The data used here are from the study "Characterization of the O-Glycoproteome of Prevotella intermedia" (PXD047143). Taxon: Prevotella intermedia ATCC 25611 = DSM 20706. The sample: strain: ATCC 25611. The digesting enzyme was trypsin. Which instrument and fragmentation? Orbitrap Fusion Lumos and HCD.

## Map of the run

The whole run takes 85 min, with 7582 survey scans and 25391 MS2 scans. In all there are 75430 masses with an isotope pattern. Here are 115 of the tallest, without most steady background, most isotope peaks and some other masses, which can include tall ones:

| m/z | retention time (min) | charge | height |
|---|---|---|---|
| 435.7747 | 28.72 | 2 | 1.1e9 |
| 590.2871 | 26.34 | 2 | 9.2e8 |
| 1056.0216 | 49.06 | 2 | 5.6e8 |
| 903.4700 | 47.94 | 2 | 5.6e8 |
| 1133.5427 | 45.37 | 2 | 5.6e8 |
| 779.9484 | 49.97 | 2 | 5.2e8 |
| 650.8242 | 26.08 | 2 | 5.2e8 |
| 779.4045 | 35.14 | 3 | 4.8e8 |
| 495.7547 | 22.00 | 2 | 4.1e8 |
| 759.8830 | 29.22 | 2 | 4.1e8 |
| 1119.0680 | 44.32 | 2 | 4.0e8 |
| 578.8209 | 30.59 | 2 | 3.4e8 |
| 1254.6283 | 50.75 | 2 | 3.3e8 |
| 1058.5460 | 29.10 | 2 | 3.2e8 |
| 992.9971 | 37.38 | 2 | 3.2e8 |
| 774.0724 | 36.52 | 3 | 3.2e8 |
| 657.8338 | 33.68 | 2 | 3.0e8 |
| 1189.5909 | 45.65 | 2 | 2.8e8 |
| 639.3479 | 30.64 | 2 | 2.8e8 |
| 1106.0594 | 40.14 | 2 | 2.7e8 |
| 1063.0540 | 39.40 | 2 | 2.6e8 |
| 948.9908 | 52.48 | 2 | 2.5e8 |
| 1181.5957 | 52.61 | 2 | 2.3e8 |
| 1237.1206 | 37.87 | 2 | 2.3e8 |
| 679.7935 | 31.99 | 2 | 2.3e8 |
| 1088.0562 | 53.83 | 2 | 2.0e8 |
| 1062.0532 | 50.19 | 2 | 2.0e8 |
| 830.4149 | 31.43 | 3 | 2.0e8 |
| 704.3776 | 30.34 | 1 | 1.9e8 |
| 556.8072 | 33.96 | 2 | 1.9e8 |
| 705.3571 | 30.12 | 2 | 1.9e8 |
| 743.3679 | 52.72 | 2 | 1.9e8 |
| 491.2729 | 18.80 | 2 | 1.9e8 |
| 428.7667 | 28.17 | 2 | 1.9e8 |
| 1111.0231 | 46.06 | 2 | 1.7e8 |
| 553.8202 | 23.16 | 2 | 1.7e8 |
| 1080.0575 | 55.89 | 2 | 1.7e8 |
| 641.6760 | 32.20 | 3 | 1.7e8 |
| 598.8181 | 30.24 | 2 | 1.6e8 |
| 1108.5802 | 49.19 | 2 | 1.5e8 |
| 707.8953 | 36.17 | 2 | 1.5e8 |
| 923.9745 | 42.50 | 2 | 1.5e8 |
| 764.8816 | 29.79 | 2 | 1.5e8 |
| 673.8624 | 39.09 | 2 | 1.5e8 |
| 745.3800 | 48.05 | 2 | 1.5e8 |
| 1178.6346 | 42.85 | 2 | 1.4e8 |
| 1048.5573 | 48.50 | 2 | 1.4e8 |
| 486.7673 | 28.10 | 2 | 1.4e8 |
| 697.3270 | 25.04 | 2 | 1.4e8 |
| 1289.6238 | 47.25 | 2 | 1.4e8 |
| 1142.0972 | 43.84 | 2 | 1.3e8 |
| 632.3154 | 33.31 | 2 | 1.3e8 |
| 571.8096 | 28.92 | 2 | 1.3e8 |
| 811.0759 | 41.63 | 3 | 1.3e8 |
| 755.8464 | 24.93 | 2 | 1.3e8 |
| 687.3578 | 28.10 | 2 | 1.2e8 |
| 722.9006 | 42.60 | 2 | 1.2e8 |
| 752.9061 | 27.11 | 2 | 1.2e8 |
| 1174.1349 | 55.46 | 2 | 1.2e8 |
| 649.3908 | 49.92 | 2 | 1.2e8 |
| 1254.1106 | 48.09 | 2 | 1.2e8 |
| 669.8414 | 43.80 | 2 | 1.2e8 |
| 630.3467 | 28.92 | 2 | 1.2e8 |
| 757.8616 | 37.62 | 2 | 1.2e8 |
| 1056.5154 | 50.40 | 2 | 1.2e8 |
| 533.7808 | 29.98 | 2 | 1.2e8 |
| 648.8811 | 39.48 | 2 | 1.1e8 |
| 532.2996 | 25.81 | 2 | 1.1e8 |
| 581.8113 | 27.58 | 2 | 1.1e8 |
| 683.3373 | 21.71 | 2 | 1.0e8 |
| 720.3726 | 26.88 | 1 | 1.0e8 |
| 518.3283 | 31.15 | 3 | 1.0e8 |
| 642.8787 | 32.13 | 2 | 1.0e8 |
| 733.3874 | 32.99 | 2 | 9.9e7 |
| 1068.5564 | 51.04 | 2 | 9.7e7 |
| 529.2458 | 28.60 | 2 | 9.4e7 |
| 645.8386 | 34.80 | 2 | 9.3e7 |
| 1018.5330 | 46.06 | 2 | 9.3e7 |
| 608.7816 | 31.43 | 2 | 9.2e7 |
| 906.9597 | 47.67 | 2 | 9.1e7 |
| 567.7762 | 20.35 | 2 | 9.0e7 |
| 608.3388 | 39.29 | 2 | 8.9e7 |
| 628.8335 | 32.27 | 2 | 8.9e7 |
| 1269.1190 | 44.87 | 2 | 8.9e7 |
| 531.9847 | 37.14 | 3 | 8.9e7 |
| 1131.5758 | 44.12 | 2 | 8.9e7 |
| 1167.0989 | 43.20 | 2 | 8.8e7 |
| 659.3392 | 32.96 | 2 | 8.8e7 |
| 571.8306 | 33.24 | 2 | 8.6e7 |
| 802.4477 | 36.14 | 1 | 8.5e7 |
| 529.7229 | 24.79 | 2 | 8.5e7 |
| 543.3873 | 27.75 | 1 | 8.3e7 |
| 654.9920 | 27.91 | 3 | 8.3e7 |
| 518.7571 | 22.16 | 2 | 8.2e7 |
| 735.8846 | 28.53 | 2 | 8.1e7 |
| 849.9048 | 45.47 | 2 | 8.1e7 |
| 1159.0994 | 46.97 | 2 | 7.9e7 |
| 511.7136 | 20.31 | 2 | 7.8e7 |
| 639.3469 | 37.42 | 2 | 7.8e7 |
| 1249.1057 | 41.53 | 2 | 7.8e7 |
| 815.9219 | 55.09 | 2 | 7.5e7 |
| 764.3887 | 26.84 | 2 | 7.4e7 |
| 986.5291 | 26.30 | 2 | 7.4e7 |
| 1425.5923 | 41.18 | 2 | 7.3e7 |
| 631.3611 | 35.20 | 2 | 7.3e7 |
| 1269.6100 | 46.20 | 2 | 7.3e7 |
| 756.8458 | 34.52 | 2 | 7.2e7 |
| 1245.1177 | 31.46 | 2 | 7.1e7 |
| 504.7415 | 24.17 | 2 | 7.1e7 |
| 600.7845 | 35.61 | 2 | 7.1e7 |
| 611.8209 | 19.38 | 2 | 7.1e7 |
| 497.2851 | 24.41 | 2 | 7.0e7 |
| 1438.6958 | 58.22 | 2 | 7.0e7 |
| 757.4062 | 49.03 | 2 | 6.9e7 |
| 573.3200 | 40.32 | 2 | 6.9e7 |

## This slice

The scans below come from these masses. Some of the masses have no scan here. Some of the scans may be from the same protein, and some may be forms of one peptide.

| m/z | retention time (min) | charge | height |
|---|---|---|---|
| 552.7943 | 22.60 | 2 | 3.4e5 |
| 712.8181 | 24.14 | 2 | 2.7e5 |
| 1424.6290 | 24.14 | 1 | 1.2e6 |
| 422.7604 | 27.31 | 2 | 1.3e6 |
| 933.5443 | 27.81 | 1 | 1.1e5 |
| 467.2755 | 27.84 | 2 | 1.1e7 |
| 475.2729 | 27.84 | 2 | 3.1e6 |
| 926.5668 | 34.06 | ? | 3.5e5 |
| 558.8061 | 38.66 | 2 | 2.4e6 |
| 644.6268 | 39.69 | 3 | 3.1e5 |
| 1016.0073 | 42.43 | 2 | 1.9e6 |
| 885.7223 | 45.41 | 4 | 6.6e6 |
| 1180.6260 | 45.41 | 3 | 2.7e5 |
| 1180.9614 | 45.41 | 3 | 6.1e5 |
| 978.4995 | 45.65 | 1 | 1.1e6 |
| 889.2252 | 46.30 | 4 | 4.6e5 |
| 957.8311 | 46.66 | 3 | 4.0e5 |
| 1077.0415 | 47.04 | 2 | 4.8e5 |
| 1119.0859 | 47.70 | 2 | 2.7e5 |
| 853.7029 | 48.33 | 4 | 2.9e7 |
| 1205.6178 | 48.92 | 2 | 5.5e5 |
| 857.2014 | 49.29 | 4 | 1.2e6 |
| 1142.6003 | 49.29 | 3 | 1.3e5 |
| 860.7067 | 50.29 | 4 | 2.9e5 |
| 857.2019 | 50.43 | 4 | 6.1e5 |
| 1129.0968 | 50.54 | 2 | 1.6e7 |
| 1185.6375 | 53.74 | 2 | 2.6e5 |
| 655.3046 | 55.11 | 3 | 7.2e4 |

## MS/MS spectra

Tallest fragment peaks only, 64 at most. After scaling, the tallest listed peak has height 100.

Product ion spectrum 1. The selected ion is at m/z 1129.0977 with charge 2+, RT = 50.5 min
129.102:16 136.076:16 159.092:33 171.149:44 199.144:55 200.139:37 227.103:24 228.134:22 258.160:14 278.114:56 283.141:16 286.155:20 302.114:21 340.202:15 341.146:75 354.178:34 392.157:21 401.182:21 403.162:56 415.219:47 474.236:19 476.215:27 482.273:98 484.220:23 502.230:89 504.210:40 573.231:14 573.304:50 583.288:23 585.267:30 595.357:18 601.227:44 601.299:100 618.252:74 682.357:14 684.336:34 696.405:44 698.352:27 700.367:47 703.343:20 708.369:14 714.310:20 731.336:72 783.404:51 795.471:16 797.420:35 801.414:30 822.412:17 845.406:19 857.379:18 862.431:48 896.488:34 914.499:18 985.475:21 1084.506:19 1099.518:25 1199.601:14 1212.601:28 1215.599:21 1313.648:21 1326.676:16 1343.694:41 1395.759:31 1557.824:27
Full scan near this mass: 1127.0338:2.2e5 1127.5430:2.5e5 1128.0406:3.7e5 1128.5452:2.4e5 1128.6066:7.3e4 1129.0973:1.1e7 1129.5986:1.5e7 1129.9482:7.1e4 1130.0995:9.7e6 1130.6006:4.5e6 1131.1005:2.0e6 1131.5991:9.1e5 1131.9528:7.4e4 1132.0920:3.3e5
Potential peptides: {"VVTDWVTIKPNAAPENYNIL": "90%"}
Source protein: 50S ribosomal protein L7/L12 (CUB97_02415, A0A2M8MB88)
Peaks accounted for: 136.076 immonium Y, 159.092 immonium W, 171.149 a2, 199.144 b2, 283.141 internal PNA, 341.146 internal PEN, 354.178 internal PNAA, 392.157 internal NYN, 401.182 internal DWV, 403.162 internal TDW, 415.219 b4, 502.230 internal VTDW, 504.210 internal PENY, 573.304 a5, 583.288 b5-H2O, 601.299 b5, 618.252 internal PENYN, 682.357 b6-H2O, 700.367 b6, 731.336 internal PENYNI, 783.404 b7-H2O, 801.414 b7, 845.406 y7-NH3, 862.431 y7, 896.488 b8-H2O, 914.499 b8, 1215.599 y11, 1326.676 y12-NH3, 1343.694 y12, 1395.759 b13, 1557.824 y14

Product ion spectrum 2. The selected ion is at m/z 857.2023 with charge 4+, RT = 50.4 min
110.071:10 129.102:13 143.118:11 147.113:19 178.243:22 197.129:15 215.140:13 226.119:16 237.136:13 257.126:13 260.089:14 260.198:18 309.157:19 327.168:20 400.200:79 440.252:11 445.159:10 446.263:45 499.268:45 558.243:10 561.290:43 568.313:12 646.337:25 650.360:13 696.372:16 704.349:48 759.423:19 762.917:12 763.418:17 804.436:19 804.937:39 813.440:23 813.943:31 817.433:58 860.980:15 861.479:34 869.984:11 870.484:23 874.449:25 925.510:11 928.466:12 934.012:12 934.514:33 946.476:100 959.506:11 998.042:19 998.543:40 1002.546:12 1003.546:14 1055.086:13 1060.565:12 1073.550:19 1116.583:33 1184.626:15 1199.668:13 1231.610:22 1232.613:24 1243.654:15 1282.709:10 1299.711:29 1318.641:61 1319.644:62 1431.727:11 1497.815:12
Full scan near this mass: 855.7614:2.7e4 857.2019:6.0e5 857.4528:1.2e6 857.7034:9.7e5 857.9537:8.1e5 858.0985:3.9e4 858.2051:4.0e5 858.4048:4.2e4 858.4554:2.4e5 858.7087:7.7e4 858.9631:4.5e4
Potential peptides: {"VYHVFLDKPVTPQTLQQISDGIELE(+14.02)DGEIK": "90%"}
Source protein: Pseudouridine synthase (CTM62_03555, A0A2D3L5P7)
Peaks accounted for: 110.071 immonium H, 129.102 y1-H2O, 147.113 y1, 197.129 internal PV, 215.140 internal TL, 226.119 internal PQ, 237.136 internal HV, 257.126 internal QQ, 260.089 internal SDG, 260.198 y2, 309.157 internal TPQ-H2O, 327.168 internal TPQ, 400.200 b3, 440.252 internal DKPV, 445.159 internal E(+14.02)DGE, 446.263 y4, 499.268 b4, 561.290 y5, 568.313 internal PQTLQ, 646.337 b5, 650.360 b11²⁺, 696.372 internal PQTLQQ, 704.349 y6, 759.423 b6, 762.917 b13²⁺, 763.418 b13²⁺+i, 804.436 b14-H2O²⁺, 813.440 b14²⁺, 813.943 b14²⁺+i, 817.433 y7, 860.980 b15-H2O²⁺, 869.984 b15²⁺, 874.449 b7, 928.466 y8-H2O, 934.012 b16²⁺, 946.476 y8, 998.042 b17²⁺, 998.543 b17²⁺+i, 1002.546 b8, 1003.546 b8+i, 1116.583 y10, 1231.610 y11, 1232.613 y11+i, 1299.711 b11, 1318.641 y12, 1319.644 y12+i, 1431.727 y13

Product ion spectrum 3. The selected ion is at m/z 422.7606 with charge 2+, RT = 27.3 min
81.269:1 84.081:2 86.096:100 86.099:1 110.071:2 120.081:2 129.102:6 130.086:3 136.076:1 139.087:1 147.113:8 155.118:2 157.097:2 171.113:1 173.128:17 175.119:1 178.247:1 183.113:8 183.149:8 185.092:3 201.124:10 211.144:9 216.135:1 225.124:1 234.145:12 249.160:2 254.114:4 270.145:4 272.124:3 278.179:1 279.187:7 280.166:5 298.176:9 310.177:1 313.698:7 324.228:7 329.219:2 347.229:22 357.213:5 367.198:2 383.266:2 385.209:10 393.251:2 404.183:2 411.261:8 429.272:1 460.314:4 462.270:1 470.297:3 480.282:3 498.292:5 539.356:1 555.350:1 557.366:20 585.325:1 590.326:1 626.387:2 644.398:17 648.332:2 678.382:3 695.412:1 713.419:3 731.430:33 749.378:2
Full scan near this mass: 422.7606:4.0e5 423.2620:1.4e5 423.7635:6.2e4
Potential peptides: {"ISSPILSK": "99%"}
Source protein: 2-oxoglutarate ferredoxin oxidoreductase subunit gamma (CLI71_07815, A0A0S3UI80)
Peaks accounted for: 84.081 immonium K-NH3, 86.096 immonium L/I, 129.102 y1-H2O, 130.086 y1-NH3, 147.113 y1, 157.097 internal SP-CO, 173.128 a2, 183.113 b2-H2O, 183.149 internal PI-CO, 185.092 internal SP, 201.124 b2, 211.144 internal PI, 216.135 y2-H2O, 234.145 y2, 254.114 internal SSP-H2O, 270.145 b3-H2O, 272.124 internal SSP, 279.187 y5²⁺, 280.166 internal SPI-H2O, 298.176 internal SPI, 313.698 y6-H2O²⁺, 324.228 internal PIL, 329.219 y3-H2O, 347.229 y3, 357.213 y7-H2O²⁺, 367.198 b4-H2O, 385.209 b4, 411.261 internal SPIL, 460.314 y4, 470.297 a5, 480.282 b5-H2O, 498.292 b5, 539.356 y5-H2O, 557.366 y5, 626.387 y6-H2O, 644.398 y6, 713.419 y7-H2O, 731.430 y7

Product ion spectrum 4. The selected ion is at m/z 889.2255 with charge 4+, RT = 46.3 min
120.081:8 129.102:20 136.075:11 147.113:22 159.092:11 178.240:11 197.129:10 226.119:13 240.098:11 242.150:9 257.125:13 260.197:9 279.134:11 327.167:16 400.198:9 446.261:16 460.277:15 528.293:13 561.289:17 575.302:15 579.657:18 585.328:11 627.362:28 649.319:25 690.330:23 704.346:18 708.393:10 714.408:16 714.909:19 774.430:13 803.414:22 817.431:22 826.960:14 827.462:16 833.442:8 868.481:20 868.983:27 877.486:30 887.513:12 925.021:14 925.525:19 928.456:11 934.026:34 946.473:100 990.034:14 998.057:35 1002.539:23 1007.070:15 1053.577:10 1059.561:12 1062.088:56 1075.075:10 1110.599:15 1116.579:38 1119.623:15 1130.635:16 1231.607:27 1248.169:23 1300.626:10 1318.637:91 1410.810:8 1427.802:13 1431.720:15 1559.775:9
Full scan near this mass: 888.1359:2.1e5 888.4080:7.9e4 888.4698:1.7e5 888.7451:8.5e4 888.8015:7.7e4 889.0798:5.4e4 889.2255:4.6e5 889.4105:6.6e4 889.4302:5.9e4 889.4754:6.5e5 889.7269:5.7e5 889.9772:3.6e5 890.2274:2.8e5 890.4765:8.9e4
Potential peptides: {"KVYHVFLDKPVTPQTLQQISDGIELEDGE(+14.02)IK": "30%", "KVYHVFLDKPVTPQTLQQISDGIELE(+14.02)DGEIK": "25%", "KVYHVFLDKPVTPQTLQQISDGIE(+14.02)LEDGEIK": "25%", "KVYHVFLDKPVTPQTLQQISDGIELED(+14.02)GEIK": "5%"}
Source protein: Pseudouridine synthase (CTM62_03555, A0A2D3L5P7)
Fragments explained for the leading candidate: 120.081 immonium F, 129.102 y1-H2O, 136.075 immonium Y, 147.113 y1, 197.129 internal PV, 226.119 internal PQ, 242.150 internal LQ, 257.125 internal QQ, 260.197 y2, 327.167 internal TPQ, 400.198 internal VYH, 460.277 y4, 528.293 b4, 575.302 y5, 585.328 b15³⁺, 627.362 b5, 704.346 y6, 708.393 b18³⁺, 714.408 b12²⁺, 714.909 b12²⁺+i, 774.430 b6, 817.431 y7, 826.960 b14²⁺, 827.462 b14²⁺+i, 868.481 b15-H2O²⁺, 868.983 b15-H2O²⁺+i, 877.486 b15²⁺, 887.513 b7, 925.021 b16-H2O²⁺, 925.525 b16-H2O²⁺+i, 928.456 y8-H2O, 934.026 b16²⁺, 946.473 y8, 998.057 b17²⁺, 1002.539 b8, 1053.577 b18-NH3²⁺, 1059.561 y9, 1062.088 b18²⁺, 1116.579 y10, 1130.635 b9, 1231.607 y11, 1248.169 b22²⁺, 1300.626 y12-H2O, 1318.637 y12, 1427.802 b12, 1431.720 y13, 1559.775 y14

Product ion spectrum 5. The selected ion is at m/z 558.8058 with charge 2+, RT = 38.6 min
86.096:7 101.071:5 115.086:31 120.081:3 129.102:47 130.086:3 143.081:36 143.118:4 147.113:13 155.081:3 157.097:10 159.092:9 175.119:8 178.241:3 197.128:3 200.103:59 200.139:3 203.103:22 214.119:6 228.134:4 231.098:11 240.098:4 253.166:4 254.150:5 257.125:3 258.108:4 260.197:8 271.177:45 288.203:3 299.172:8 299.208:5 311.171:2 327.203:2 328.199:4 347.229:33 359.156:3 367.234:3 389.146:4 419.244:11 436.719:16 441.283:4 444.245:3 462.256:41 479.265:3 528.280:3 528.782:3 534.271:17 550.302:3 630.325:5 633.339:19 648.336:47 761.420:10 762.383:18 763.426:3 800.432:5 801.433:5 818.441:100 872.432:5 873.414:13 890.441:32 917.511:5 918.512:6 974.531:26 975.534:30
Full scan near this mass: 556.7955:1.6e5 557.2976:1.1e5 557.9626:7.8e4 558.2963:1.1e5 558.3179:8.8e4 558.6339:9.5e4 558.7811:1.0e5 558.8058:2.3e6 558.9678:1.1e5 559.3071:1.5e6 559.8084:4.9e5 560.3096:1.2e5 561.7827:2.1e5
Potential peptides: {"AAGVGLWN(+0.98)SIK": "50%", "AAGVGIWN(+0.98)SIK": "50%"}
Source protein: a variant or close relative of 50S ribosomal protein L7/L12 (CUB97_02415, A0A2M8MB88)
Fragments explained for the leading candidate: 86.096 immonium L/I, 115.086 a2, 129.102 y1-H2O, 130.086 y1-NH3, 143.081 b2, 147.113 y1, 157.097 internal GV, 159.092 immonium W, 200.103 b3, 214.119 internal GVG, 228.134 internal AGV, 260.197 y2, 271.177 a4, 299.172 b4, 327.203 internal GVGL, 347.229 y3, 389.146 internal WN(+0.98)S, 444.245 y4-H2O, 462.256 y4, 630.325 y5-H2O, 648.336 y5, 761.420 y6, 800.432 y7-H2O, 818.441 y7, 917.511 y8, 918.512 y8+i, 974.531 y9, 975.534 y9+i

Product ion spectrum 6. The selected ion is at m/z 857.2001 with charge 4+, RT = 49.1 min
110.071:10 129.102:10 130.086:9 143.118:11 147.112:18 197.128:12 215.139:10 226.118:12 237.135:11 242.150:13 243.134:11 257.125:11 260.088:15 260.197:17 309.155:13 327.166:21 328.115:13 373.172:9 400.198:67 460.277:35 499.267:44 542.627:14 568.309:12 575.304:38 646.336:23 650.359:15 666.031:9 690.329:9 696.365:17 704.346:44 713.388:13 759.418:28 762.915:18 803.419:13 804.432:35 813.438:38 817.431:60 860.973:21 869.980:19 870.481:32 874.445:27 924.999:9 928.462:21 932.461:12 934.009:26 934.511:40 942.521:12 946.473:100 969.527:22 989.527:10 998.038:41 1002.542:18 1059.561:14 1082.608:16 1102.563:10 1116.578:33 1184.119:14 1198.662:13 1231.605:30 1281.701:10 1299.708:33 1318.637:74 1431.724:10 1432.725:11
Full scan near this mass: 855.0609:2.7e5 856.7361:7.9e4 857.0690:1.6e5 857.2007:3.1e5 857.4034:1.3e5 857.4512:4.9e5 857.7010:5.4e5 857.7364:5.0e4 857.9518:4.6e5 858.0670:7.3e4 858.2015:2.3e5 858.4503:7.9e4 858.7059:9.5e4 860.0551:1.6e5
Potential peptides: no reliable match

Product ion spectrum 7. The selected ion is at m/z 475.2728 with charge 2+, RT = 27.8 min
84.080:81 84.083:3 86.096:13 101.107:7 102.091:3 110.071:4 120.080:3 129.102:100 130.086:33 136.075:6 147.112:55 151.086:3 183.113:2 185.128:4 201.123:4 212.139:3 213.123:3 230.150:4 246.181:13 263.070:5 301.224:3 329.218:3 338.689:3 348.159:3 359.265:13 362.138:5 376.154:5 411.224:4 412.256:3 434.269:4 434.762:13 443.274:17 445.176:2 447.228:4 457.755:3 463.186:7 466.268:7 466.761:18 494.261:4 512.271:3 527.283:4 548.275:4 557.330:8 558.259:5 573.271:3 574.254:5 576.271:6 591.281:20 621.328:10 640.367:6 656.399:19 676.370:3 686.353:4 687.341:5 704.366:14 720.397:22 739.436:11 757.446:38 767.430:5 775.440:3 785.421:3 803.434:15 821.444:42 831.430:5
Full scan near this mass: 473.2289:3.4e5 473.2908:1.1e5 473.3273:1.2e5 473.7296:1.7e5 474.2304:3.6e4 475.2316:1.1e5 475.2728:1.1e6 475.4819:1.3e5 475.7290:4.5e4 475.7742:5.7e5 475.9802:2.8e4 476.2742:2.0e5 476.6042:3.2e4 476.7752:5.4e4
Potential peptides: {"KTVM(+15.99)DLVK": "99%"}
Source protein: Pseudouridine synthase (CTM62_03555, A0A2D3L5P7)
Peaks accounted for: 84.080 immonium K-NH3, 86.096 immonium L/I, 101.107 a1, 129.102 y1-H2O, 130.086 y1-NH3, 147.112 y1, 183.113 internal TV-H2O, 201.123 internal TV, 212.139 b2-H2O, 213.123 b2-NH3, 230.150 b2, 246.181 y2, 263.070 internal M(+15.99)D, 301.224 a3, 329.218 b3, 348.159 internal TVM(+15.99), 359.265 y3, 362.138 internal VM(+15.99)D, 376.154 internal M(+15.99)DL, 411.224 y7²⁺, 412.256 b4-CH4SO, 443.274 precursor-CH4SO²⁺, 463.186 internal TVM(+15.99)D, 466.268 precursor-H2O²⁺, 466.761 precursor-NH3²⁺, 527.283 b5-CH4SO, 557.330 y5-CH4SO, 573.271 b5-H2O, 574.254 b5-NH3, 591.281 b5, 621.328 y5, 640.367 b6-CH4SO, 656.399 y6-CH4SO, 676.370 a6, 686.353 b6-H2O, 687.341 b6-NH3, 704.366 b6, 720.397 y6, 739.436 b7-CH4SO, 757.446 y7-CH4SO, 775.440 a7, 785.421 b7-H2O, 803.434 b7, 821.444 y7

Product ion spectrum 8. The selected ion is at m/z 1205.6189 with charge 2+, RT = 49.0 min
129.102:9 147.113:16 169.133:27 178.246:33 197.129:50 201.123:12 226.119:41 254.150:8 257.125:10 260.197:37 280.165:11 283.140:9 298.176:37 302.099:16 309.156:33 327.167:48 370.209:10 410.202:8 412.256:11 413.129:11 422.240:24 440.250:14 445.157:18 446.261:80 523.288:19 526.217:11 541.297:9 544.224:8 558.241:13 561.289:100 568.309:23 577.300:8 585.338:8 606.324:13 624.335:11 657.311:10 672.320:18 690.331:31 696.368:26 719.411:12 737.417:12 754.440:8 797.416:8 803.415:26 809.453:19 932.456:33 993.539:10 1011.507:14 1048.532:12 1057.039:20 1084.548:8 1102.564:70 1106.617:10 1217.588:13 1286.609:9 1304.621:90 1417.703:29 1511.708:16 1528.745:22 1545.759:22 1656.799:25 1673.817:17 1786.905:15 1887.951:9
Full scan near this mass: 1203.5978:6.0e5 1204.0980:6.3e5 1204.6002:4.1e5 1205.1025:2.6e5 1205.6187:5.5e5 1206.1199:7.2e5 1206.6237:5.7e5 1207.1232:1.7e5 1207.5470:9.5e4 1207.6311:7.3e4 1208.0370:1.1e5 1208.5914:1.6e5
Compared with scan 2, the neutral mass is about 1015.56 Da lighter. Recurring here: that scan's y1, y2, y4 and y5.
Potential peptides: {"PVTPQTLQQISDGIELEDGEIK": "99%"}
Source protein: Pseudouridine synthase (CTM62_03555, A0A2D3L5P7)
Peaks accounted for: 129.102 y1-H2O, 147.113 y1, 169.133 a2, 197.129 b2, 201.123 internal VT, 226.119 internal PQ, 257.125 internal QQ, 260.197 y2, 280.165 b3-H2O, 298.176 b3, 302.099 internal EDG, 309.156 internal TPQ-H2O, 327.167 internal TPQ, 370.209 internal LQQ, 440.250 internal PQTL, 446.261 y4, 523.288 b5, 561.289 y5, 568.309 internal PQTLQ, 606.324 b6-H2O, 624.335 b6, 672.320 y6-H2O, 690.331 y6, 696.368 internal PQTLQQ, 719.411 b7-H2O, 737.417 b7, 803.415 y7, 932.456 y8, 993.539 b9, 1048.532 y19-NH3²⁺, 1057.039 y19²⁺, 1084.548 y10-H2O, 1102.564 y10, 1106.617 b10, 1217.588 y11, 1286.609 y12-H2O, 1304.621 y12, 1417.703 y13, 1528.745 y14-NH3, 1545.759 y14, 1656.799 y15-NH3, 1673.817 y15, 1786.905 y16, 1887.951 y17

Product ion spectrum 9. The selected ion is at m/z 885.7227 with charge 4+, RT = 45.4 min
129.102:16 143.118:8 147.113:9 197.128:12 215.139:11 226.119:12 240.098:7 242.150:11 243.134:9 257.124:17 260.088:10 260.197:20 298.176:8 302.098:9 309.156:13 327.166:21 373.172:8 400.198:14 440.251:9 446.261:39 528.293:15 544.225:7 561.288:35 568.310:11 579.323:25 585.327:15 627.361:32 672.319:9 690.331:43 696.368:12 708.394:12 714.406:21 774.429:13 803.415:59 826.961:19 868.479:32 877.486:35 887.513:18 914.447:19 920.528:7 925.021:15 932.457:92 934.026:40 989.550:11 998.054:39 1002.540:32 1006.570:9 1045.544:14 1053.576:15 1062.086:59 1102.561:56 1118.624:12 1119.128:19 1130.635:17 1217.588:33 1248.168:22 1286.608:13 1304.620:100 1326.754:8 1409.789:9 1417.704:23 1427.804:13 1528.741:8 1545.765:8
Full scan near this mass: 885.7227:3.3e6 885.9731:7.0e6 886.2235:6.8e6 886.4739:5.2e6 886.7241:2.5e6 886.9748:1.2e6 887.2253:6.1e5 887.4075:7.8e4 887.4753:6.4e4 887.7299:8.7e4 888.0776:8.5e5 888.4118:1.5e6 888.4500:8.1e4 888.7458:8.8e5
Against scan 8, the neutral mass is about 1129.64 Da heavier. The peaks in common include scan 8's y6, y7, y8, y10, y11, y12, y13 and y14. Shifted by that mass: scan 8's b2 to 1326.754 (b11 here), b3 to 1427.804 (b12 here).
Potential peptides: {"KVYHVFLDKPVTPQTLQQISDGIELEDGEIK": "99%"}
Source protein: Pseudouridine synthase (CTM62_03555, A0A2D3L5P7)
Peaks accounted for: 129.102 y1-H2O, 147.113 y1, 197.128 internal PV, 215.139 internal TL, 226.119 internal PQ, 242.150 internal LQ, 243.134 internal IE, 257.124 internal QQ, 260.088 internal SDG, 260.197 y2, 298.176 internal PVT, 302.098 internal EDG, 309.156 internal TPQ-H2O, 327.166 internal TPQ, 373.172 internal ISDG, 400.198 internal VYH, 440.251 internal DKPV, 446.261 y4, 528.293 b4, 561.288 y5, 568.310 internal PQTLQ, 585.327 b15³⁺, 627.361 b5, 672.319 y6-H2O, 690.331 y6, 696.368 internal PQTLQQ, 708.394 b18³⁺, 714.406 b12²⁺, 774.429 b6, 803.415 y7, 826.961 b14²⁺, 868.479 b15-H2O²⁺, 877.486 b15²⁺, 887.513 b7, 914.447 y8-H2O, 925.021 b16-H2O²⁺, 932.457 y8, 934.026 b16²⁺, 989.550 b17-NH3²⁺, 998.054 b17²⁺, 1002.540 b8, 1045.544 y9, 1053.576 b18-NH3²⁺, 1062.086 b18²⁺, 1102.561 y10, 1118.624 b19²⁺, 1119.128 b19²⁺+i, 1130.635 b9, 1217.588 y11, 1248.168 b22²⁺, 1286.608 y12-H2O, 1304.620 y12, 1326.754 b11, 1409.789 b12-H2O, 1417.704 y13, 1427.804 b12, 1528.741 y14-NH3, 1545.765 y14

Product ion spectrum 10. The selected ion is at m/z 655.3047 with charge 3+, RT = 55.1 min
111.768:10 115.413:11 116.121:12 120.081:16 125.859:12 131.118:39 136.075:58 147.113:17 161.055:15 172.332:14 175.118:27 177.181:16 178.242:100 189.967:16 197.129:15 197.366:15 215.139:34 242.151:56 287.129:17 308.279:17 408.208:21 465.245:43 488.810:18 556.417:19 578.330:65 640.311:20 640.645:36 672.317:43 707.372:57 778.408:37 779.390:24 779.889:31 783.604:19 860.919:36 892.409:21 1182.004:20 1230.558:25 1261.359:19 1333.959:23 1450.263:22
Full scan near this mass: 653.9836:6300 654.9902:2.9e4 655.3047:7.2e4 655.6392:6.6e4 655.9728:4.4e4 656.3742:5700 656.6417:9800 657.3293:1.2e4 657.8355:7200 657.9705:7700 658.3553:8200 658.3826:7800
Potential peptides: unidentified

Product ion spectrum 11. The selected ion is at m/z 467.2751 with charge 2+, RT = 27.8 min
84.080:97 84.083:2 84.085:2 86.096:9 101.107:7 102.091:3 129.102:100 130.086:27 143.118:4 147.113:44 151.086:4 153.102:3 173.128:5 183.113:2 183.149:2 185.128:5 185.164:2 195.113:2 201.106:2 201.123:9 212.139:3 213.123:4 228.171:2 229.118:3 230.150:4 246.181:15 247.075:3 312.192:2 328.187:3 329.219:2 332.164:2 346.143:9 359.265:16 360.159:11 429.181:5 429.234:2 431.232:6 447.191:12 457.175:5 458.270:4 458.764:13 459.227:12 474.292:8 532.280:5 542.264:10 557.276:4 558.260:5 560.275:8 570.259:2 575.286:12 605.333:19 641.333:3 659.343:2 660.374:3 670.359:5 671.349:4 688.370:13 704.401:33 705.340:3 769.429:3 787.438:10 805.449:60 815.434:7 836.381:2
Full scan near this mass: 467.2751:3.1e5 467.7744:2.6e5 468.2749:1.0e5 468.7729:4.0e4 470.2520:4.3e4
Against scan 7, the neutral mass is about 16.00 Da lighter. The peaks in common include that scan's b2, b3, y1, y2 and y3. Shifted by that mass: scan 7's b5 to 575.286, b6 to 688.370, b7 to 787.438, y5 to 605.333, y6 to 704.401.
Potential peptides: {"KTVMDLVK": "99%"}
Source protein: Pseudouridine synthase (CTM62_03555, A0A2D3L5P7)
Peaks accounted for: 84.080 immonium K-NH3, 86.096 immonium L/I, 101.107 a1, 129.102 y1-H2O, 130.086 y1-NH3, 147.113 y1, 173.128 internal TV-CO, 183.113 internal TV-H2O, 201.123 internal TV, 212.139 b2-H2O, 213.123 b2-NH3, 228.171 y2-H2O, 229.118 internal DL, 230.150 b2, 246.181 y2, 247.075 internal MD, 312.192 b3-NH3, 328.187 internal DLV, 329.219 b3, 332.164 internal TVM, 346.143 internal VMD, 359.265 y3, 360.159 internal MDL, 447.191 internal TVMD, 458.270 precursor-H2O²⁺, 458.764 precursor-NH3²⁺, 459.227 internal VMDL, 474.292 y4, 557.276 b5-H2O, 558.260 b5-NH3, 575.286 b5, 605.333 y5, 660.374 a6, 670.359 b6-H2O, 671.349 b6-NH3, 688.370 b6, 704.401 y6, 769.429 b7-H2O, 787.438 b7, 805.449 y7

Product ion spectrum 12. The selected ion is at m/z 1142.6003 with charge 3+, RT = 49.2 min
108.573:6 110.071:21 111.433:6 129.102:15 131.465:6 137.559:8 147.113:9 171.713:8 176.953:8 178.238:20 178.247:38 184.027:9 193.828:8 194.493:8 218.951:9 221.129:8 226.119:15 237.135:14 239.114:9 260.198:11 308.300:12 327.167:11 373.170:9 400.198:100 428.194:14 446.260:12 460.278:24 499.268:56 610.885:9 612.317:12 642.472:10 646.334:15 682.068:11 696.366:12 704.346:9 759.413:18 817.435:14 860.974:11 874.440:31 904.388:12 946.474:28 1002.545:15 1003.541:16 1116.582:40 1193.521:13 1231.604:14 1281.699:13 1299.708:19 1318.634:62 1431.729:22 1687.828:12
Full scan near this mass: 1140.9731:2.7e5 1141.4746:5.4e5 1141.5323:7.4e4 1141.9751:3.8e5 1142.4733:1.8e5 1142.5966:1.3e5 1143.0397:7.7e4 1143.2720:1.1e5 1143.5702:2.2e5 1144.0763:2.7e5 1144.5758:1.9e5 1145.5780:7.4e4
Same neutral mass as scan 2, in a different charge state. A modification may sit on another residue here, which would move the fragments between the two sites. Shared peaks include scan 2's y2, y6, y7, y8, y10, y11, y12 and y13.
Potential peptides: {"VYHVFLDKPVTPQTLQQISDGIELEDGE(+14.02)IK": "50%", "VYHVFLDKPVTPQTLQQISDGIELE(+14.02)DGEIK": "30%", "VYHVFLDKPVTPQTLQQISDGIELED(+14.02)GEIK": "10%"}
Source protein: Pseudouridine synthase (CTM62_03555, A0A2D3L5P7)
Fragments explained for the leading candidate: 110.071 immonium H, 129.102 y1-H2O, 147.113 y1, 226.119 internal PQ, 237.135 internal HV, 260.198 y2, 327.167 internal TPQ, 373.170 internal ISDG, 400.198 b3, 460.278 y4, 499.268 b4, 646.334 b5, 696.366 internal PQTLQQ, 704.346 y6, 759.413 b6, 817.435 y7, 860.974 b15-H2O²⁺, 874.440 b7, 946.474 y8, 1002.545 b8, 1003.541 b8+i, 1116.582 y10, 1231.604 y11, 1281.699 b11-H2O, 1299.708 b11, 1318.634 y12, 1431.729 y13, 1687.828 y15

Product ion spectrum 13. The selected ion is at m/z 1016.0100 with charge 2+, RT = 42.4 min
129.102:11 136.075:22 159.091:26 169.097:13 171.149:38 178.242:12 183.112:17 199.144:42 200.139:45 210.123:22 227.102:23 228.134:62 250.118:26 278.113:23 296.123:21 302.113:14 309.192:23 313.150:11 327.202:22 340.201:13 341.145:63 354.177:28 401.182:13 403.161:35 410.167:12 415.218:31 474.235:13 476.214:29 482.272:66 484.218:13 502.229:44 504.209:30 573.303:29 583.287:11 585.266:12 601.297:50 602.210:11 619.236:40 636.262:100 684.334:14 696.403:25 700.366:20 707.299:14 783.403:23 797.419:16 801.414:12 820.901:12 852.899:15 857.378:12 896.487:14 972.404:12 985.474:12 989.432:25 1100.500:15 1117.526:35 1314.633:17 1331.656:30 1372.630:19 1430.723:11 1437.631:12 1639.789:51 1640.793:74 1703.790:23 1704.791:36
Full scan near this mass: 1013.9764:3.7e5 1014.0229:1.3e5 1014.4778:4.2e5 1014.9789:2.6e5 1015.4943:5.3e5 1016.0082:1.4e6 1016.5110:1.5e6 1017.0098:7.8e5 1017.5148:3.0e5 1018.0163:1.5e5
Compared with scan 1, this peptide measures about 226.18 Da lighter. The peaks in common include scan 1's b2, b4, b5, b6 and b7. Shifted by that mass: that scan's y7 to 636.262 (y5 here), y11 to 989.432 (y9 here), y12 to 1117.526 (y10 here), y14 to 1331.656 (y12 here).
Potential peptides: {"VVTDWVTIKPNAAPENYN": "99%"}
Source protein: 50S ribosomal protein L7/L12 (CUB97_02415, A0A2M8MB88)
Peaks accounted for: 136.075 immonium Y, 159.091 immonium W, 171.149 a2, 199.144 b2, 278.113 y2-H2O, 296.123 y2, 341.145 internal PEN, 354.177 internal PNAA, 401.182 internal DWV, 403.161 internal TDW, 410.167 y3, 415.218 b4, 502.229 internal VTDW, 504.209 internal PENY, 573.303 a5, 583.287 b5-H2O, 601.297 b5, 619.236 y5-NH3, 636.262 y5, 700.366 b6, 707.299 y6, 783.403 b7-H2O, 801.414 b7, 896.487 b8-H2O, 972.404 y9-NH3, 989.432 y9, 1100.500 y10-NH3, 1117.526 y10, 1314.633 y12-NH3, 1331.656 y12, 1430.723 y13

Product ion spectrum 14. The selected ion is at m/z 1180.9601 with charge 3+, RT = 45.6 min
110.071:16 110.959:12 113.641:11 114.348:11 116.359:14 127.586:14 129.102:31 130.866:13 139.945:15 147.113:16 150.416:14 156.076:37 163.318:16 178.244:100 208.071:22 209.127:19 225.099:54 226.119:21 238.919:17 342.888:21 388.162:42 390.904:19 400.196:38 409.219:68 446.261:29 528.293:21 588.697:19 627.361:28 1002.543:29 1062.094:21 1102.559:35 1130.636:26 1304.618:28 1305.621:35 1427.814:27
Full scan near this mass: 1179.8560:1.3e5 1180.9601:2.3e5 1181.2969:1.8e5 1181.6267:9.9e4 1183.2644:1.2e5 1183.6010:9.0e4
Potential peptides: {"KVYHVFLDKPVTPQTLQQISDGIELEDGEIK as its M+1 isotope": "90%"}
Source protein: Pseudouridine synthase (CTM62_03555, A0A2D3L5P7)
Peaks accounted for: 110.071 immonium H, 129.102 y1-H2O, 147.113 y1, 400.196 internal VYH, 446.261 y4, 528.293 b4, 627.361 b5, 1002.543 b8, 1062.094 b18²⁺, 1102.559 y10, 1130.636 b9, 1304.618 y12, 1305.621 y12+i, 1427.814 b12

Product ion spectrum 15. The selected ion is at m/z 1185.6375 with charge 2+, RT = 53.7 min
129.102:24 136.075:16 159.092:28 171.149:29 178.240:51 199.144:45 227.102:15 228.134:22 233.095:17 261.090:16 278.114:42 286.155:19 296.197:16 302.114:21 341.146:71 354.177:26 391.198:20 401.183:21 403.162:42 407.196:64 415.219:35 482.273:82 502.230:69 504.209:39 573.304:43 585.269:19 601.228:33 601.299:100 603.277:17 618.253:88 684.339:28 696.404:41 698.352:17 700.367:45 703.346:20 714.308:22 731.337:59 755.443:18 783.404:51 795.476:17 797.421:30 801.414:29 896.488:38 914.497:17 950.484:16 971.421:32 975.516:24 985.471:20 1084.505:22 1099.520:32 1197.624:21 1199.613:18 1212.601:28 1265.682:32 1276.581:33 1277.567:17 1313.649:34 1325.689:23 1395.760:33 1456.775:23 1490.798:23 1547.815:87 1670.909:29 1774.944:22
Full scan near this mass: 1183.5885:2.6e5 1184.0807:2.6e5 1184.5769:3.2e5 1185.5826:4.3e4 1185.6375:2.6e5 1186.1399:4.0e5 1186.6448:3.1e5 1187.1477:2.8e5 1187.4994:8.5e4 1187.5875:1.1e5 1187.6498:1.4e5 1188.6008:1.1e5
Relative to scan 1, this peptide measures about 113.08 Da heavier. Shared peaks include that scan's b2, b4, b5, b6, b7, b8 and b13. Shifted by that mass: scan 1's y7 to 975.516 (y8 here), y12 to 1456.775 (y13 here), y14 to 1670.909 (y15 here).
Potential peptides: {"VVTDWVTIKPNAAPENYNILI": "90%"}
Source protein: 50S ribosomal protein L7/L12 (CUB97_02415, A0A2M8MB88)
Peaks accounted for: 136.075 immonium Y, 159.092 immonium W, 171.149 a2, 199.144 b2, 341.146 internal PEN, 354.177 internal PNAA, 391.198 internal YNI, 401.183 internal DWV, 403.162 internal TDW, 415.219 b4, 502.230 internal VTDW, 504.209 internal PENY, 573.304 a5, 601.299 b5, 618.253 internal PENYN, 700.367 b6, 731.337 internal PENYNI, 783.404 b7-H2O, 801.414 b7, 896.488 b8-H2O, 914.497 b8, 975.516 y8, 1395.760 b13, 1456.775 y13, 1670.909 y15

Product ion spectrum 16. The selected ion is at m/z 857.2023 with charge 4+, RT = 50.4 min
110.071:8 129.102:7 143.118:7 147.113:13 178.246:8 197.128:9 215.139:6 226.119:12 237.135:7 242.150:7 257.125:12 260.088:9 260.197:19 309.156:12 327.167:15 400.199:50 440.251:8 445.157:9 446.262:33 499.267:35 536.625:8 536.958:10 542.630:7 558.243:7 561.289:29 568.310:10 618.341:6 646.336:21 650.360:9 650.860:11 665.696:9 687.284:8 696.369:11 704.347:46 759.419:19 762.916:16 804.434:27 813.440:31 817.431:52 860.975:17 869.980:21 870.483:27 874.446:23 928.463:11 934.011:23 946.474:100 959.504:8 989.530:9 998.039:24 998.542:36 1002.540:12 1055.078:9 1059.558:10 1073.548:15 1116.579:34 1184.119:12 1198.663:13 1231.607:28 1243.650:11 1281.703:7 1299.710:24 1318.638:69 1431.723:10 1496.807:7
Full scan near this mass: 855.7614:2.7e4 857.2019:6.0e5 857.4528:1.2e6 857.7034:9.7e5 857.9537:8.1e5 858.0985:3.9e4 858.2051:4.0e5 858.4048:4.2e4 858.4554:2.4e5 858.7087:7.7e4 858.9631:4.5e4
Same precursor as scan 2 and at about the same time. The peaks in common include scan 2's y5, y6, y7, y8, y10, y11, y12 and y13.
Potential peptides: {"VYHVFLDKPVTPQTLQQISDGIELE(+14.02)DGEIK": "90%"}
Source protein: Pseudouridine synthase (CTM62_03555, A0A2D3L5P7)
Peaks accounted for: 110.071 immonium H, 129.102 y1-H2O, 147.113 y1, 197.128 internal PV, 215.139 internal TL, 226.119 internal PQ, 237.135 internal HV, 242.150 internal LQ, 257.125 internal QQ, 260.088 internal SDG, 260.197 y2, 309.156 internal TPQ-H2O, 327.167 internal TPQ, 400.199 b3, 440.251 internal DKPV, 445.157 internal E(+14.02)DGE, 446.262 y4, 499.267 b4, 542.630 b14³⁺, 561.289 y5, 568.310 internal PQTLQ, 618.341 a5, 646.336 b5, 650.360 b11²⁺, 650.860 b11²⁺+i, 665.696 b17³⁺, 696.369 internal PQTLQQ, 704.347 y6, 759.419 b6, 762.916 b13²⁺, 804.434 b14-H2O²⁺, 813.440 b14²⁺, 817.431 y7, 860.975 b15-H2O²⁺, 869.980 b15²⁺, 870.483 b15²⁺+i, 874.446 b7, 928.463 y8-H2O, 934.011 b16²⁺, 946.474 y8, 989.530 b17-NH3²⁺, 998.039 b17²⁺, 998.542 b17²⁺+i, 1002.540 b8, 1059.558 y9, 1116.579 y10, 1184.119 b21²⁺, 1198.663 b10, 1231.607 y11, 1281.703 b11-H2O, 1299.710 b11, 1318.638 y12, 1431.723 y13

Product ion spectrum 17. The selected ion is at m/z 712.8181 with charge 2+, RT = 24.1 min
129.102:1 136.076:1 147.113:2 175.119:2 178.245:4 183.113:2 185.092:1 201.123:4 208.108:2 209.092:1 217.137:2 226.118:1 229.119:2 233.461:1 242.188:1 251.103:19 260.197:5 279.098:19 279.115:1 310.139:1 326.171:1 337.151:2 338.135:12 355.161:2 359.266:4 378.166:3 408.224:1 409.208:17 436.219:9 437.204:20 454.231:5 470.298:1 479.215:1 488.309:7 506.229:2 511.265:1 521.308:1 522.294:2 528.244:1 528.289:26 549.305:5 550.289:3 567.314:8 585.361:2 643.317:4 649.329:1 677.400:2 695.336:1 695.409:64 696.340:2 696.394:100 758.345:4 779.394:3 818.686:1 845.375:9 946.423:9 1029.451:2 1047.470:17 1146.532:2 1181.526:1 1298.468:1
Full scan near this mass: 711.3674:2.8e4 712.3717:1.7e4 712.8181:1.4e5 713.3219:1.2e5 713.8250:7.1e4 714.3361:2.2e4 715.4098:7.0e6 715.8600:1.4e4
Potential peptides: {"DYVTTSDDPQQR": "99%"}
Source protein: Pseudouridine synthase (CTM62_03555, A0A2D3L5P7)
Peaks accounted for: 136.076 immonium Y, 175.119 y1, 251.103 a2, 279.098 b2, 378.166 b3, 479.215 b4, 511.265 y4-NH3, 528.289 y4, 643.317 y5, 758.345 y6, 845.375 y7, 946.423 y8, 1029.451 y9-H2O, 1047.470 y9, 1146.532 y10

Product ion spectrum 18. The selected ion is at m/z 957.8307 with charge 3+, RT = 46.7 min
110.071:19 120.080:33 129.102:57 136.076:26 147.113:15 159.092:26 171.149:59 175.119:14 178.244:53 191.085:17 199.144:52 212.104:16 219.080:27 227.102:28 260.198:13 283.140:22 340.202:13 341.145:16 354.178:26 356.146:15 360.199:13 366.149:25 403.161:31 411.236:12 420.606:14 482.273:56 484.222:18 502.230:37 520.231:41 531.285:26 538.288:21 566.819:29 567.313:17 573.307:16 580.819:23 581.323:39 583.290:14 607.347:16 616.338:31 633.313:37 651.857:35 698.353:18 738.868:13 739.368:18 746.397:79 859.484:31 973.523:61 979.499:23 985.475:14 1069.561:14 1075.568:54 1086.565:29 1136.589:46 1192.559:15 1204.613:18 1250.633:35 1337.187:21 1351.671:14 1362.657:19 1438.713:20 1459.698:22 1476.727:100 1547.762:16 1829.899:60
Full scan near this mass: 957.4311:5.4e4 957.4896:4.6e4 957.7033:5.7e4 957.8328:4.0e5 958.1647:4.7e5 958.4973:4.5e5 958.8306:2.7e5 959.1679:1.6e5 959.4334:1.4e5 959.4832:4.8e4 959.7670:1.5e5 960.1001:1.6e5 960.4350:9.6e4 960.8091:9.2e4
Compared with scan 1, the neutral mass is about 614.29 Da heavier. The peaks in common include that scan's b2. Shifted by that mass: that scan's y7 to 1476.727 (y12 here), y11 to 1829.899 (y16 here).
Potential peptides: {"VVTDWVTIKPNAAPENYNILIC(+57.02)GQR": "99%"}
Source protein: 50S ribosomal protein L7/L12 (CUB97_02415, A0A2M8MB88)
Peaks accounted for: 136.076 immonium Y, 159.092 immonium W, 171.149 a2, 175.119 y1, 199.144 b2, 212.104 internal PN, 227.102 internal PE, 283.140 internal PNA, 341.145 internal PEN, 354.178 internal PNAA, 360.199 y3, 403.161 internal TDW, 411.236 internal KPNA, 502.230 internal VTDW, 520.231 y4, 583.290 b5-H2O, 633.313 y5, 738.868 y12²⁺, 739.368 y12²⁺+i, 746.397 y6, 859.484 y7, 973.523 y8, 979.499 y17²⁺, 1086.565 y19²⁺, 1136.589 y9, 1250.633 y10, 1337.187 y23²⁺, 1362.657 y11-NH3, 1459.698 y12-NH3, 1476.727 y12, 1547.762 y13, 1829.899 y16

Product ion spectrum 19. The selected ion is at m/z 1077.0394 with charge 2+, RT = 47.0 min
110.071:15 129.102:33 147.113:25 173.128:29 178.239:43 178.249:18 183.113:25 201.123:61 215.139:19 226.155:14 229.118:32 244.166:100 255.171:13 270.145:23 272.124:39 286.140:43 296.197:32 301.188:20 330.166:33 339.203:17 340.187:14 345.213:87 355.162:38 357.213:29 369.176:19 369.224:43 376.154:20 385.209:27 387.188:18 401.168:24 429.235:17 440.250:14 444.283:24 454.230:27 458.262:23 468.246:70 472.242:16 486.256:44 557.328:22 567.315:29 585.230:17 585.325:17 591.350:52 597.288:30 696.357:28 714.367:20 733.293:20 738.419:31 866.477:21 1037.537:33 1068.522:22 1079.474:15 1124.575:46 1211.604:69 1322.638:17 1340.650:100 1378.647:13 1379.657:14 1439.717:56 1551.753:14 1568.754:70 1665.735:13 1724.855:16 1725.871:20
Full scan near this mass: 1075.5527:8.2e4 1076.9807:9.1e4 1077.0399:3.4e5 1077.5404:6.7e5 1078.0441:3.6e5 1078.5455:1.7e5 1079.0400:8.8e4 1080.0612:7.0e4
Potential peptides: {"VTLDGVEVESSGNQFFVTPK": "99%"}
Source protein: Lipocalin-like domain-containing protein (CTM53_04585, A0AAJ3VE83)
Peaks accounted for: 129.102 y1-H2O, 147.113 y1, 173.128 a2, 183.113 b2-H2O, 201.123 b2, 215.139 internal TL, 226.155 y2-H2O, 229.118 internal LD, 244.166 y2, 272.124 internal DGV, 286.140 internal LDG, 296.197 b3-H2O, 330.166 internal TLD, 345.213 y3, 385.209 internal LDGV, 387.188 internal TLDG, 401.168 internal DGVE, 429.235 b4, 444.283 y4, 458.262 a5, 468.246 b5-H2O, 486.256 b5, 557.328 a6, 567.315 b6-H2O, 585.325 b6, 591.350 y5, 696.357 b7-H2O, 714.367 b7, 738.419 y6, 866.477 y7, 1037.537 y9, 1068.522 precursor-NH3²⁺, 1124.575 y10, 1211.604 y11, 1322.638 y12-H2O, 1340.650 y12, 1439.717 y13, 1568.754 y14, 1724.855 y16, 1725.871 y16+i

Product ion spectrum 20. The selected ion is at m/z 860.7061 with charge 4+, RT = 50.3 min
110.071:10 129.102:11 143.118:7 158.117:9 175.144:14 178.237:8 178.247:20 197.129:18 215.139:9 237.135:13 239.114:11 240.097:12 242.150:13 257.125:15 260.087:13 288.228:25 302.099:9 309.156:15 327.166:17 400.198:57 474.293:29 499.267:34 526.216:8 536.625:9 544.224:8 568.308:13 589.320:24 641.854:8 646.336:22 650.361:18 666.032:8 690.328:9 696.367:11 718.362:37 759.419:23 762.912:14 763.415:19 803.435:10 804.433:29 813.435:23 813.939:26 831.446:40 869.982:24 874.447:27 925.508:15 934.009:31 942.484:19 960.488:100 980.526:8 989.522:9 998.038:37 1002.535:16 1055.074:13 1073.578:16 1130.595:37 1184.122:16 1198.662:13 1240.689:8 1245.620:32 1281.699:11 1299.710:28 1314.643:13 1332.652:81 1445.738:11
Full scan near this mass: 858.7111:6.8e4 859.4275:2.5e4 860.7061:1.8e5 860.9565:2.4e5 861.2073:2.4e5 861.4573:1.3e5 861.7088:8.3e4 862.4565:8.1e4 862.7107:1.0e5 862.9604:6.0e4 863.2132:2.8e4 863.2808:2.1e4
Potential peptides: no reliable match

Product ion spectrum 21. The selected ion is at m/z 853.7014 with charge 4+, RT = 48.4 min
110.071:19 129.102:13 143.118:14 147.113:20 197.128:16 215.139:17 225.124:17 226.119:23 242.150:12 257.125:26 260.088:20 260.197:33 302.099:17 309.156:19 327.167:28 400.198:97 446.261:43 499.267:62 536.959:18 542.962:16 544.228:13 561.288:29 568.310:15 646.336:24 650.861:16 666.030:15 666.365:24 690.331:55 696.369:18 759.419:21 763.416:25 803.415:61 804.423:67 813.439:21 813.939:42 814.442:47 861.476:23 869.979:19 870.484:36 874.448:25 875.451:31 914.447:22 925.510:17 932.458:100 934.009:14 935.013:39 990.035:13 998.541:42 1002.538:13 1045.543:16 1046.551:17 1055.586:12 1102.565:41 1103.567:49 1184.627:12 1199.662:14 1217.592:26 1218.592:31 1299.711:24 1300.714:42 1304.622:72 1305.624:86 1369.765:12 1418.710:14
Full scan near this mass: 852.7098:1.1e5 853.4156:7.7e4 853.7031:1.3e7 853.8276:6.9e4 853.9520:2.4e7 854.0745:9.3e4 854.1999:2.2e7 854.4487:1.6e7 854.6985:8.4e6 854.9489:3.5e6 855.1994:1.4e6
Relative to scan 2, this peptide measures about 14.00 Da lighter. Shared peaks include scan 2's b11, b14²⁺, b15²⁺, b16²⁺, y1, y2, y4 and y5. Shifted by that mass: scan 2's y6 to 690.331, y7 to 803.415, y8 to 932.458, y10 to 1102.565, y11 to 1217.592.
Potential peptides: {"VYHVFLDKPVTPQTLQQISDGIELEDGEIK": "99%"}
Source protein: Pseudouridine synthase (CTM62_03555, A0A2D3L5P7)
Peaks accounted for: 110.071 immonium H, 129.102 y1-H2O, 147.113 y1, 197.128 internal PV, 215.139 internal TL, 226.119 internal PQ, 242.150 internal LQ, 257.125 internal QQ, 260.088 internal SDG, 260.197 y2, 302.099 internal EDG, 309.156 internal TPQ-H2O, 327.167 internal TPQ, 400.198 b3, 446.261 y4, 499.267 b4, 561.288 y5, 568.310 internal PQTLQ, 646.336 b5, 690.331 y6, 696.369 internal PQTLQQ, 759.419 b6, 803.415 y7, 813.439 b14²⁺, 869.979 b15²⁺, 870.484 b15²⁺+i, 874.448 b7, 914.447 y8-H2O, 932.458 y8, 934.009 b16²⁺, 1002.538 b8, 1045.543 y9, 1046.551 y9+i, 1102.565 y10, 1103.567 y10+i, 1217.592 y11, 1218.592 y11+i, 1299.711 b11, 1304.622 y12, 1305.624 y12+i

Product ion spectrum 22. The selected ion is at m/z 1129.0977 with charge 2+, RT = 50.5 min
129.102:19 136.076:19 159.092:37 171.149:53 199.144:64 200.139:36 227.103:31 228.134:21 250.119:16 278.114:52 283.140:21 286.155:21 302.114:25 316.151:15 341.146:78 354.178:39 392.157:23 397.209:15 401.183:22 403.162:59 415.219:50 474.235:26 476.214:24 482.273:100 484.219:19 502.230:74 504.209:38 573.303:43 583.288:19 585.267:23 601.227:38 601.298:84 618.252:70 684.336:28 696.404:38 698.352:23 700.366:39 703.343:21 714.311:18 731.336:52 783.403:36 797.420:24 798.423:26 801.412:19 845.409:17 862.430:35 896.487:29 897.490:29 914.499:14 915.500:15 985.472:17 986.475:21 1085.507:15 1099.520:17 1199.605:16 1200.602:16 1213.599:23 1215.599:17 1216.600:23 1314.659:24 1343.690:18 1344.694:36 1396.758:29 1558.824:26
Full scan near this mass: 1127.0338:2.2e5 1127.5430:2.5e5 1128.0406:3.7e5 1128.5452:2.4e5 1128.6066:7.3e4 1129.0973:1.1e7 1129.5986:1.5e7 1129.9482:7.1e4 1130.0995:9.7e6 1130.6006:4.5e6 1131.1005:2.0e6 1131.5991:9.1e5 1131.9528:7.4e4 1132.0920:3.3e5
The same precursor as scan 1 and at about the same time. The peaks in common include scan 1's b4, b5, b6, b7, b8, y7, y11 and y12.
Potential peptides: {"VVTDWVTIKPNAAPENYNIL": "90%"}
Source protein: 50S ribosomal protein L7/L12 (CUB97_02415, A0A2M8MB88)
Peaks accounted for: 136.076 immonium Y, 159.092 immonium W, 171.149 a2, 199.144 b2, 283.140 internal PNA, 316.151 internal VTD, 341.146 internal PEN, 354.178 internal PNAA, 392.157 internal NYN, 397.209 b4-H2O, 401.183 internal DWV, 403.162 internal TDW, 415.219 b4, 502.230 internal VTDW, 504.209 internal PENY, 573.303 a5, 583.288 b5-H2O, 601.298 b5, 618.252 internal PENYN, 700.366 b6, 731.336 internal PENYNI, 783.403 b7-H2O, 801.412 b7, 845.409 y7-NH3, 862.430 y7, 896.487 b8-H2O, 897.490 b8-H2O+i, 914.499 b8, 915.500 b8+i, 1215.599 y11, 1216.600 y11+i, 1343.690 y12

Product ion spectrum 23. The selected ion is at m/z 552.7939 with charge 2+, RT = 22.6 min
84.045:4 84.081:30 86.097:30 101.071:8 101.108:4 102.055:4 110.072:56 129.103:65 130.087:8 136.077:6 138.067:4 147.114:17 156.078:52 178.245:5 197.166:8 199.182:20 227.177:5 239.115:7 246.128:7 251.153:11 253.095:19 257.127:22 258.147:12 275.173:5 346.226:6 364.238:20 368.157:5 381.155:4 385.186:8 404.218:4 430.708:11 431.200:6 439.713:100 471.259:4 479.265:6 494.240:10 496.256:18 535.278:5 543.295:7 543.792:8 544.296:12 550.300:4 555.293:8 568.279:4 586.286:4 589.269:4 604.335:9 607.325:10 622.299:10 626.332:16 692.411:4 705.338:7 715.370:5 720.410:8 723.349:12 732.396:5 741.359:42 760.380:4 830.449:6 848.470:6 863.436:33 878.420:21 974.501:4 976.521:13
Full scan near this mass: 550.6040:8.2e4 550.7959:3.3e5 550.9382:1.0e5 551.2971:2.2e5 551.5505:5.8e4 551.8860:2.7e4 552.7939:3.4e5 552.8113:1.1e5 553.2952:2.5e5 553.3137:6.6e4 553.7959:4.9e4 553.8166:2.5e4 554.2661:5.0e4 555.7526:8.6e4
Potential peptides: {"ILHDAGIQTH": "99%"}
Source protein: Oxaloacetate decarboxylase (CTM50_11225, A0A1P8JK35)
Peaks accounted for: 84.045 immonium Q-NH3, 86.097 immonium L/I, 101.071 immonium Q, 110.072 immonium H, 138.067 y1-H2O, 156.078 y1, 199.182 a2, 227.177 b2, 239.115 y2-H2O, 251.153 internal LH, 253.095 internal HD, 257.127 y2, 346.226 b3-H2O, 364.238 b3, 368.157 y3-NH3, 381.155 internal HDAG, 385.186 y3, 430.708 y8-H2O²⁺, 431.200 y8-NH3²⁺, 439.713 y8²⁺, 479.265 b4, 496.256 y9²⁺, 543.792 precursor-H2O²⁺, 550.300 b5, 555.293 y5, 607.325 b6, 626.332 y6, 692.411 a7, 720.410 b7, 723.349 y7-H2O, 741.359 y7, 848.470 b8, 878.420 y8

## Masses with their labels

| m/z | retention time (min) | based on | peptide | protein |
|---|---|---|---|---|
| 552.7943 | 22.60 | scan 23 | ILHDAGIQTH | Oxaloacetate decarboxylase (A0A1P8JK35) |
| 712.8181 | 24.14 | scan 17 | DYVTTSDDPQQR | Pseudouridine synthase (A0A2D3L5P7) |
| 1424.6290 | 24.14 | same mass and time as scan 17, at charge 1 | DYVTTSDDPQQR | Pseudouridine synthase (A0A2D3L5P7) |
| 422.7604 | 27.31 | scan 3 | ISSPILSK | 2-oxoglutarate ferredoxin oxidoreductase subunit gamma (A0A0S3UI80) |
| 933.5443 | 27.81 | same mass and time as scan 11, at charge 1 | KTVMDLVK | Pseudouridine synthase (A0A2D3L5P7) |
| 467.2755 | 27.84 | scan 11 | KTVMDLVK | Pseudouridine synthase (A0A2D3L5P7) |
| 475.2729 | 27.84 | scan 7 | KTVM(+15.99)DLVK | Pseudouridine synthase (A0A2D3L5P7) |
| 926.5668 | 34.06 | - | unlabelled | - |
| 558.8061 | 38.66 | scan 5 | AAGVGLWN(+0.98)SIK (I or L uncertain) | a variant or close relative of 50S ribosomal protein L7/L12 (A0A2M8MB88) |
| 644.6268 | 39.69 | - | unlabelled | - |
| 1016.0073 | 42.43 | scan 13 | VVTDWVTIKPNAAPENYN | 50S ribosomal protein L7/L12 (A0A2M8MB88) |
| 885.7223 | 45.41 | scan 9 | KVYHVFLDKPVTPQTLQQISDGIELEDGEIK | Pseudouridine synthase (A0A2D3L5P7) |
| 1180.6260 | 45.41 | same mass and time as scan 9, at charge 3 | KVYHVFLDKPVTPQTLQQISDGIELEDGEIK | Pseudouridine synthase (A0A2D3L5P7) |
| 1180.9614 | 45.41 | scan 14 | KVYHVFLDKPVTPQTLQQISDGIELEDGEIK as its M+1 isotope | Pseudouridine synthase (A0A2D3L5P7) |
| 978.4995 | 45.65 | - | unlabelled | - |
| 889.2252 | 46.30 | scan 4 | KVYHVFLDKPVTPQTLQQISDGIELEDGE(+14.02)IK (site uncertain) | Pseudouridine synthase (A0A2D3L5P7) |
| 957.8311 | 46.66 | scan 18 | VVTDWVTIKPNAAPENYNILIC(+57.02)GQR | 50S ribosomal protein L7/L12 (A0A2M8MB88) |
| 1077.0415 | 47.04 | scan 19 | VTLDGVEVESSGNQFFVTPK | Lipocalin-like domain-containing protein (A0AAJ3VE83) |
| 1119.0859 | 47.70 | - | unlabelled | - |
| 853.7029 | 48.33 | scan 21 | VYHVFLDKPVTPQTLQQISDGIELEDGEIK | Pseudouridine synthase (A0A2D3L5P7) |
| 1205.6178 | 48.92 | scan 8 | PVTPQTLQQISDGIELEDGEIK | Pseudouridine synthase (A0A2D3L5P7) |
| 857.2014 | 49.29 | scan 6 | unlabelled | - |
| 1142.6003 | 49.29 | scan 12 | VYHVFLDKPVTPQTLQQISDGIELEDGE(+14.02)IK (site uncertain) | Pseudouridine synthase (A0A2D3L5P7) |
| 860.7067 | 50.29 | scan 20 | unlabelled | - |
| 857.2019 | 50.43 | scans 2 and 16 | VYHVFLDKPVTPQTLQQISDGIELE(+14.02)DGEIK | Pseudouridine synthase (A0A2D3L5P7) |
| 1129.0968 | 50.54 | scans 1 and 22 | VVTDWVTIKPNAAPENYNIL | 50S ribosomal protein L7/L12 (A0A2M8MB88) |
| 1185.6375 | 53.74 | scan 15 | VVTDWVTIKPNAAPENYNILI | 50S ribosomal protein L7/L12 (A0A2M8MB88) |
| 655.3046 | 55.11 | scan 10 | unlabelled | - |

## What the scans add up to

- Scans 1, 5, 13, 15, 18 and 22: 5 peptides of 50S ribosomal protein L7/L12 (CUB97_02415, A0A2M8MB88) or of its close relatives.
- Scans 2, 4, 7, 8, 9, 11, 12, 14, 16, 17 and 21: 5 peptides of Pseudouridine synthase (CTM62_03555, A0A2D3L5P7). These scans cover residues 335-354 and 396-426 of its 502 residues.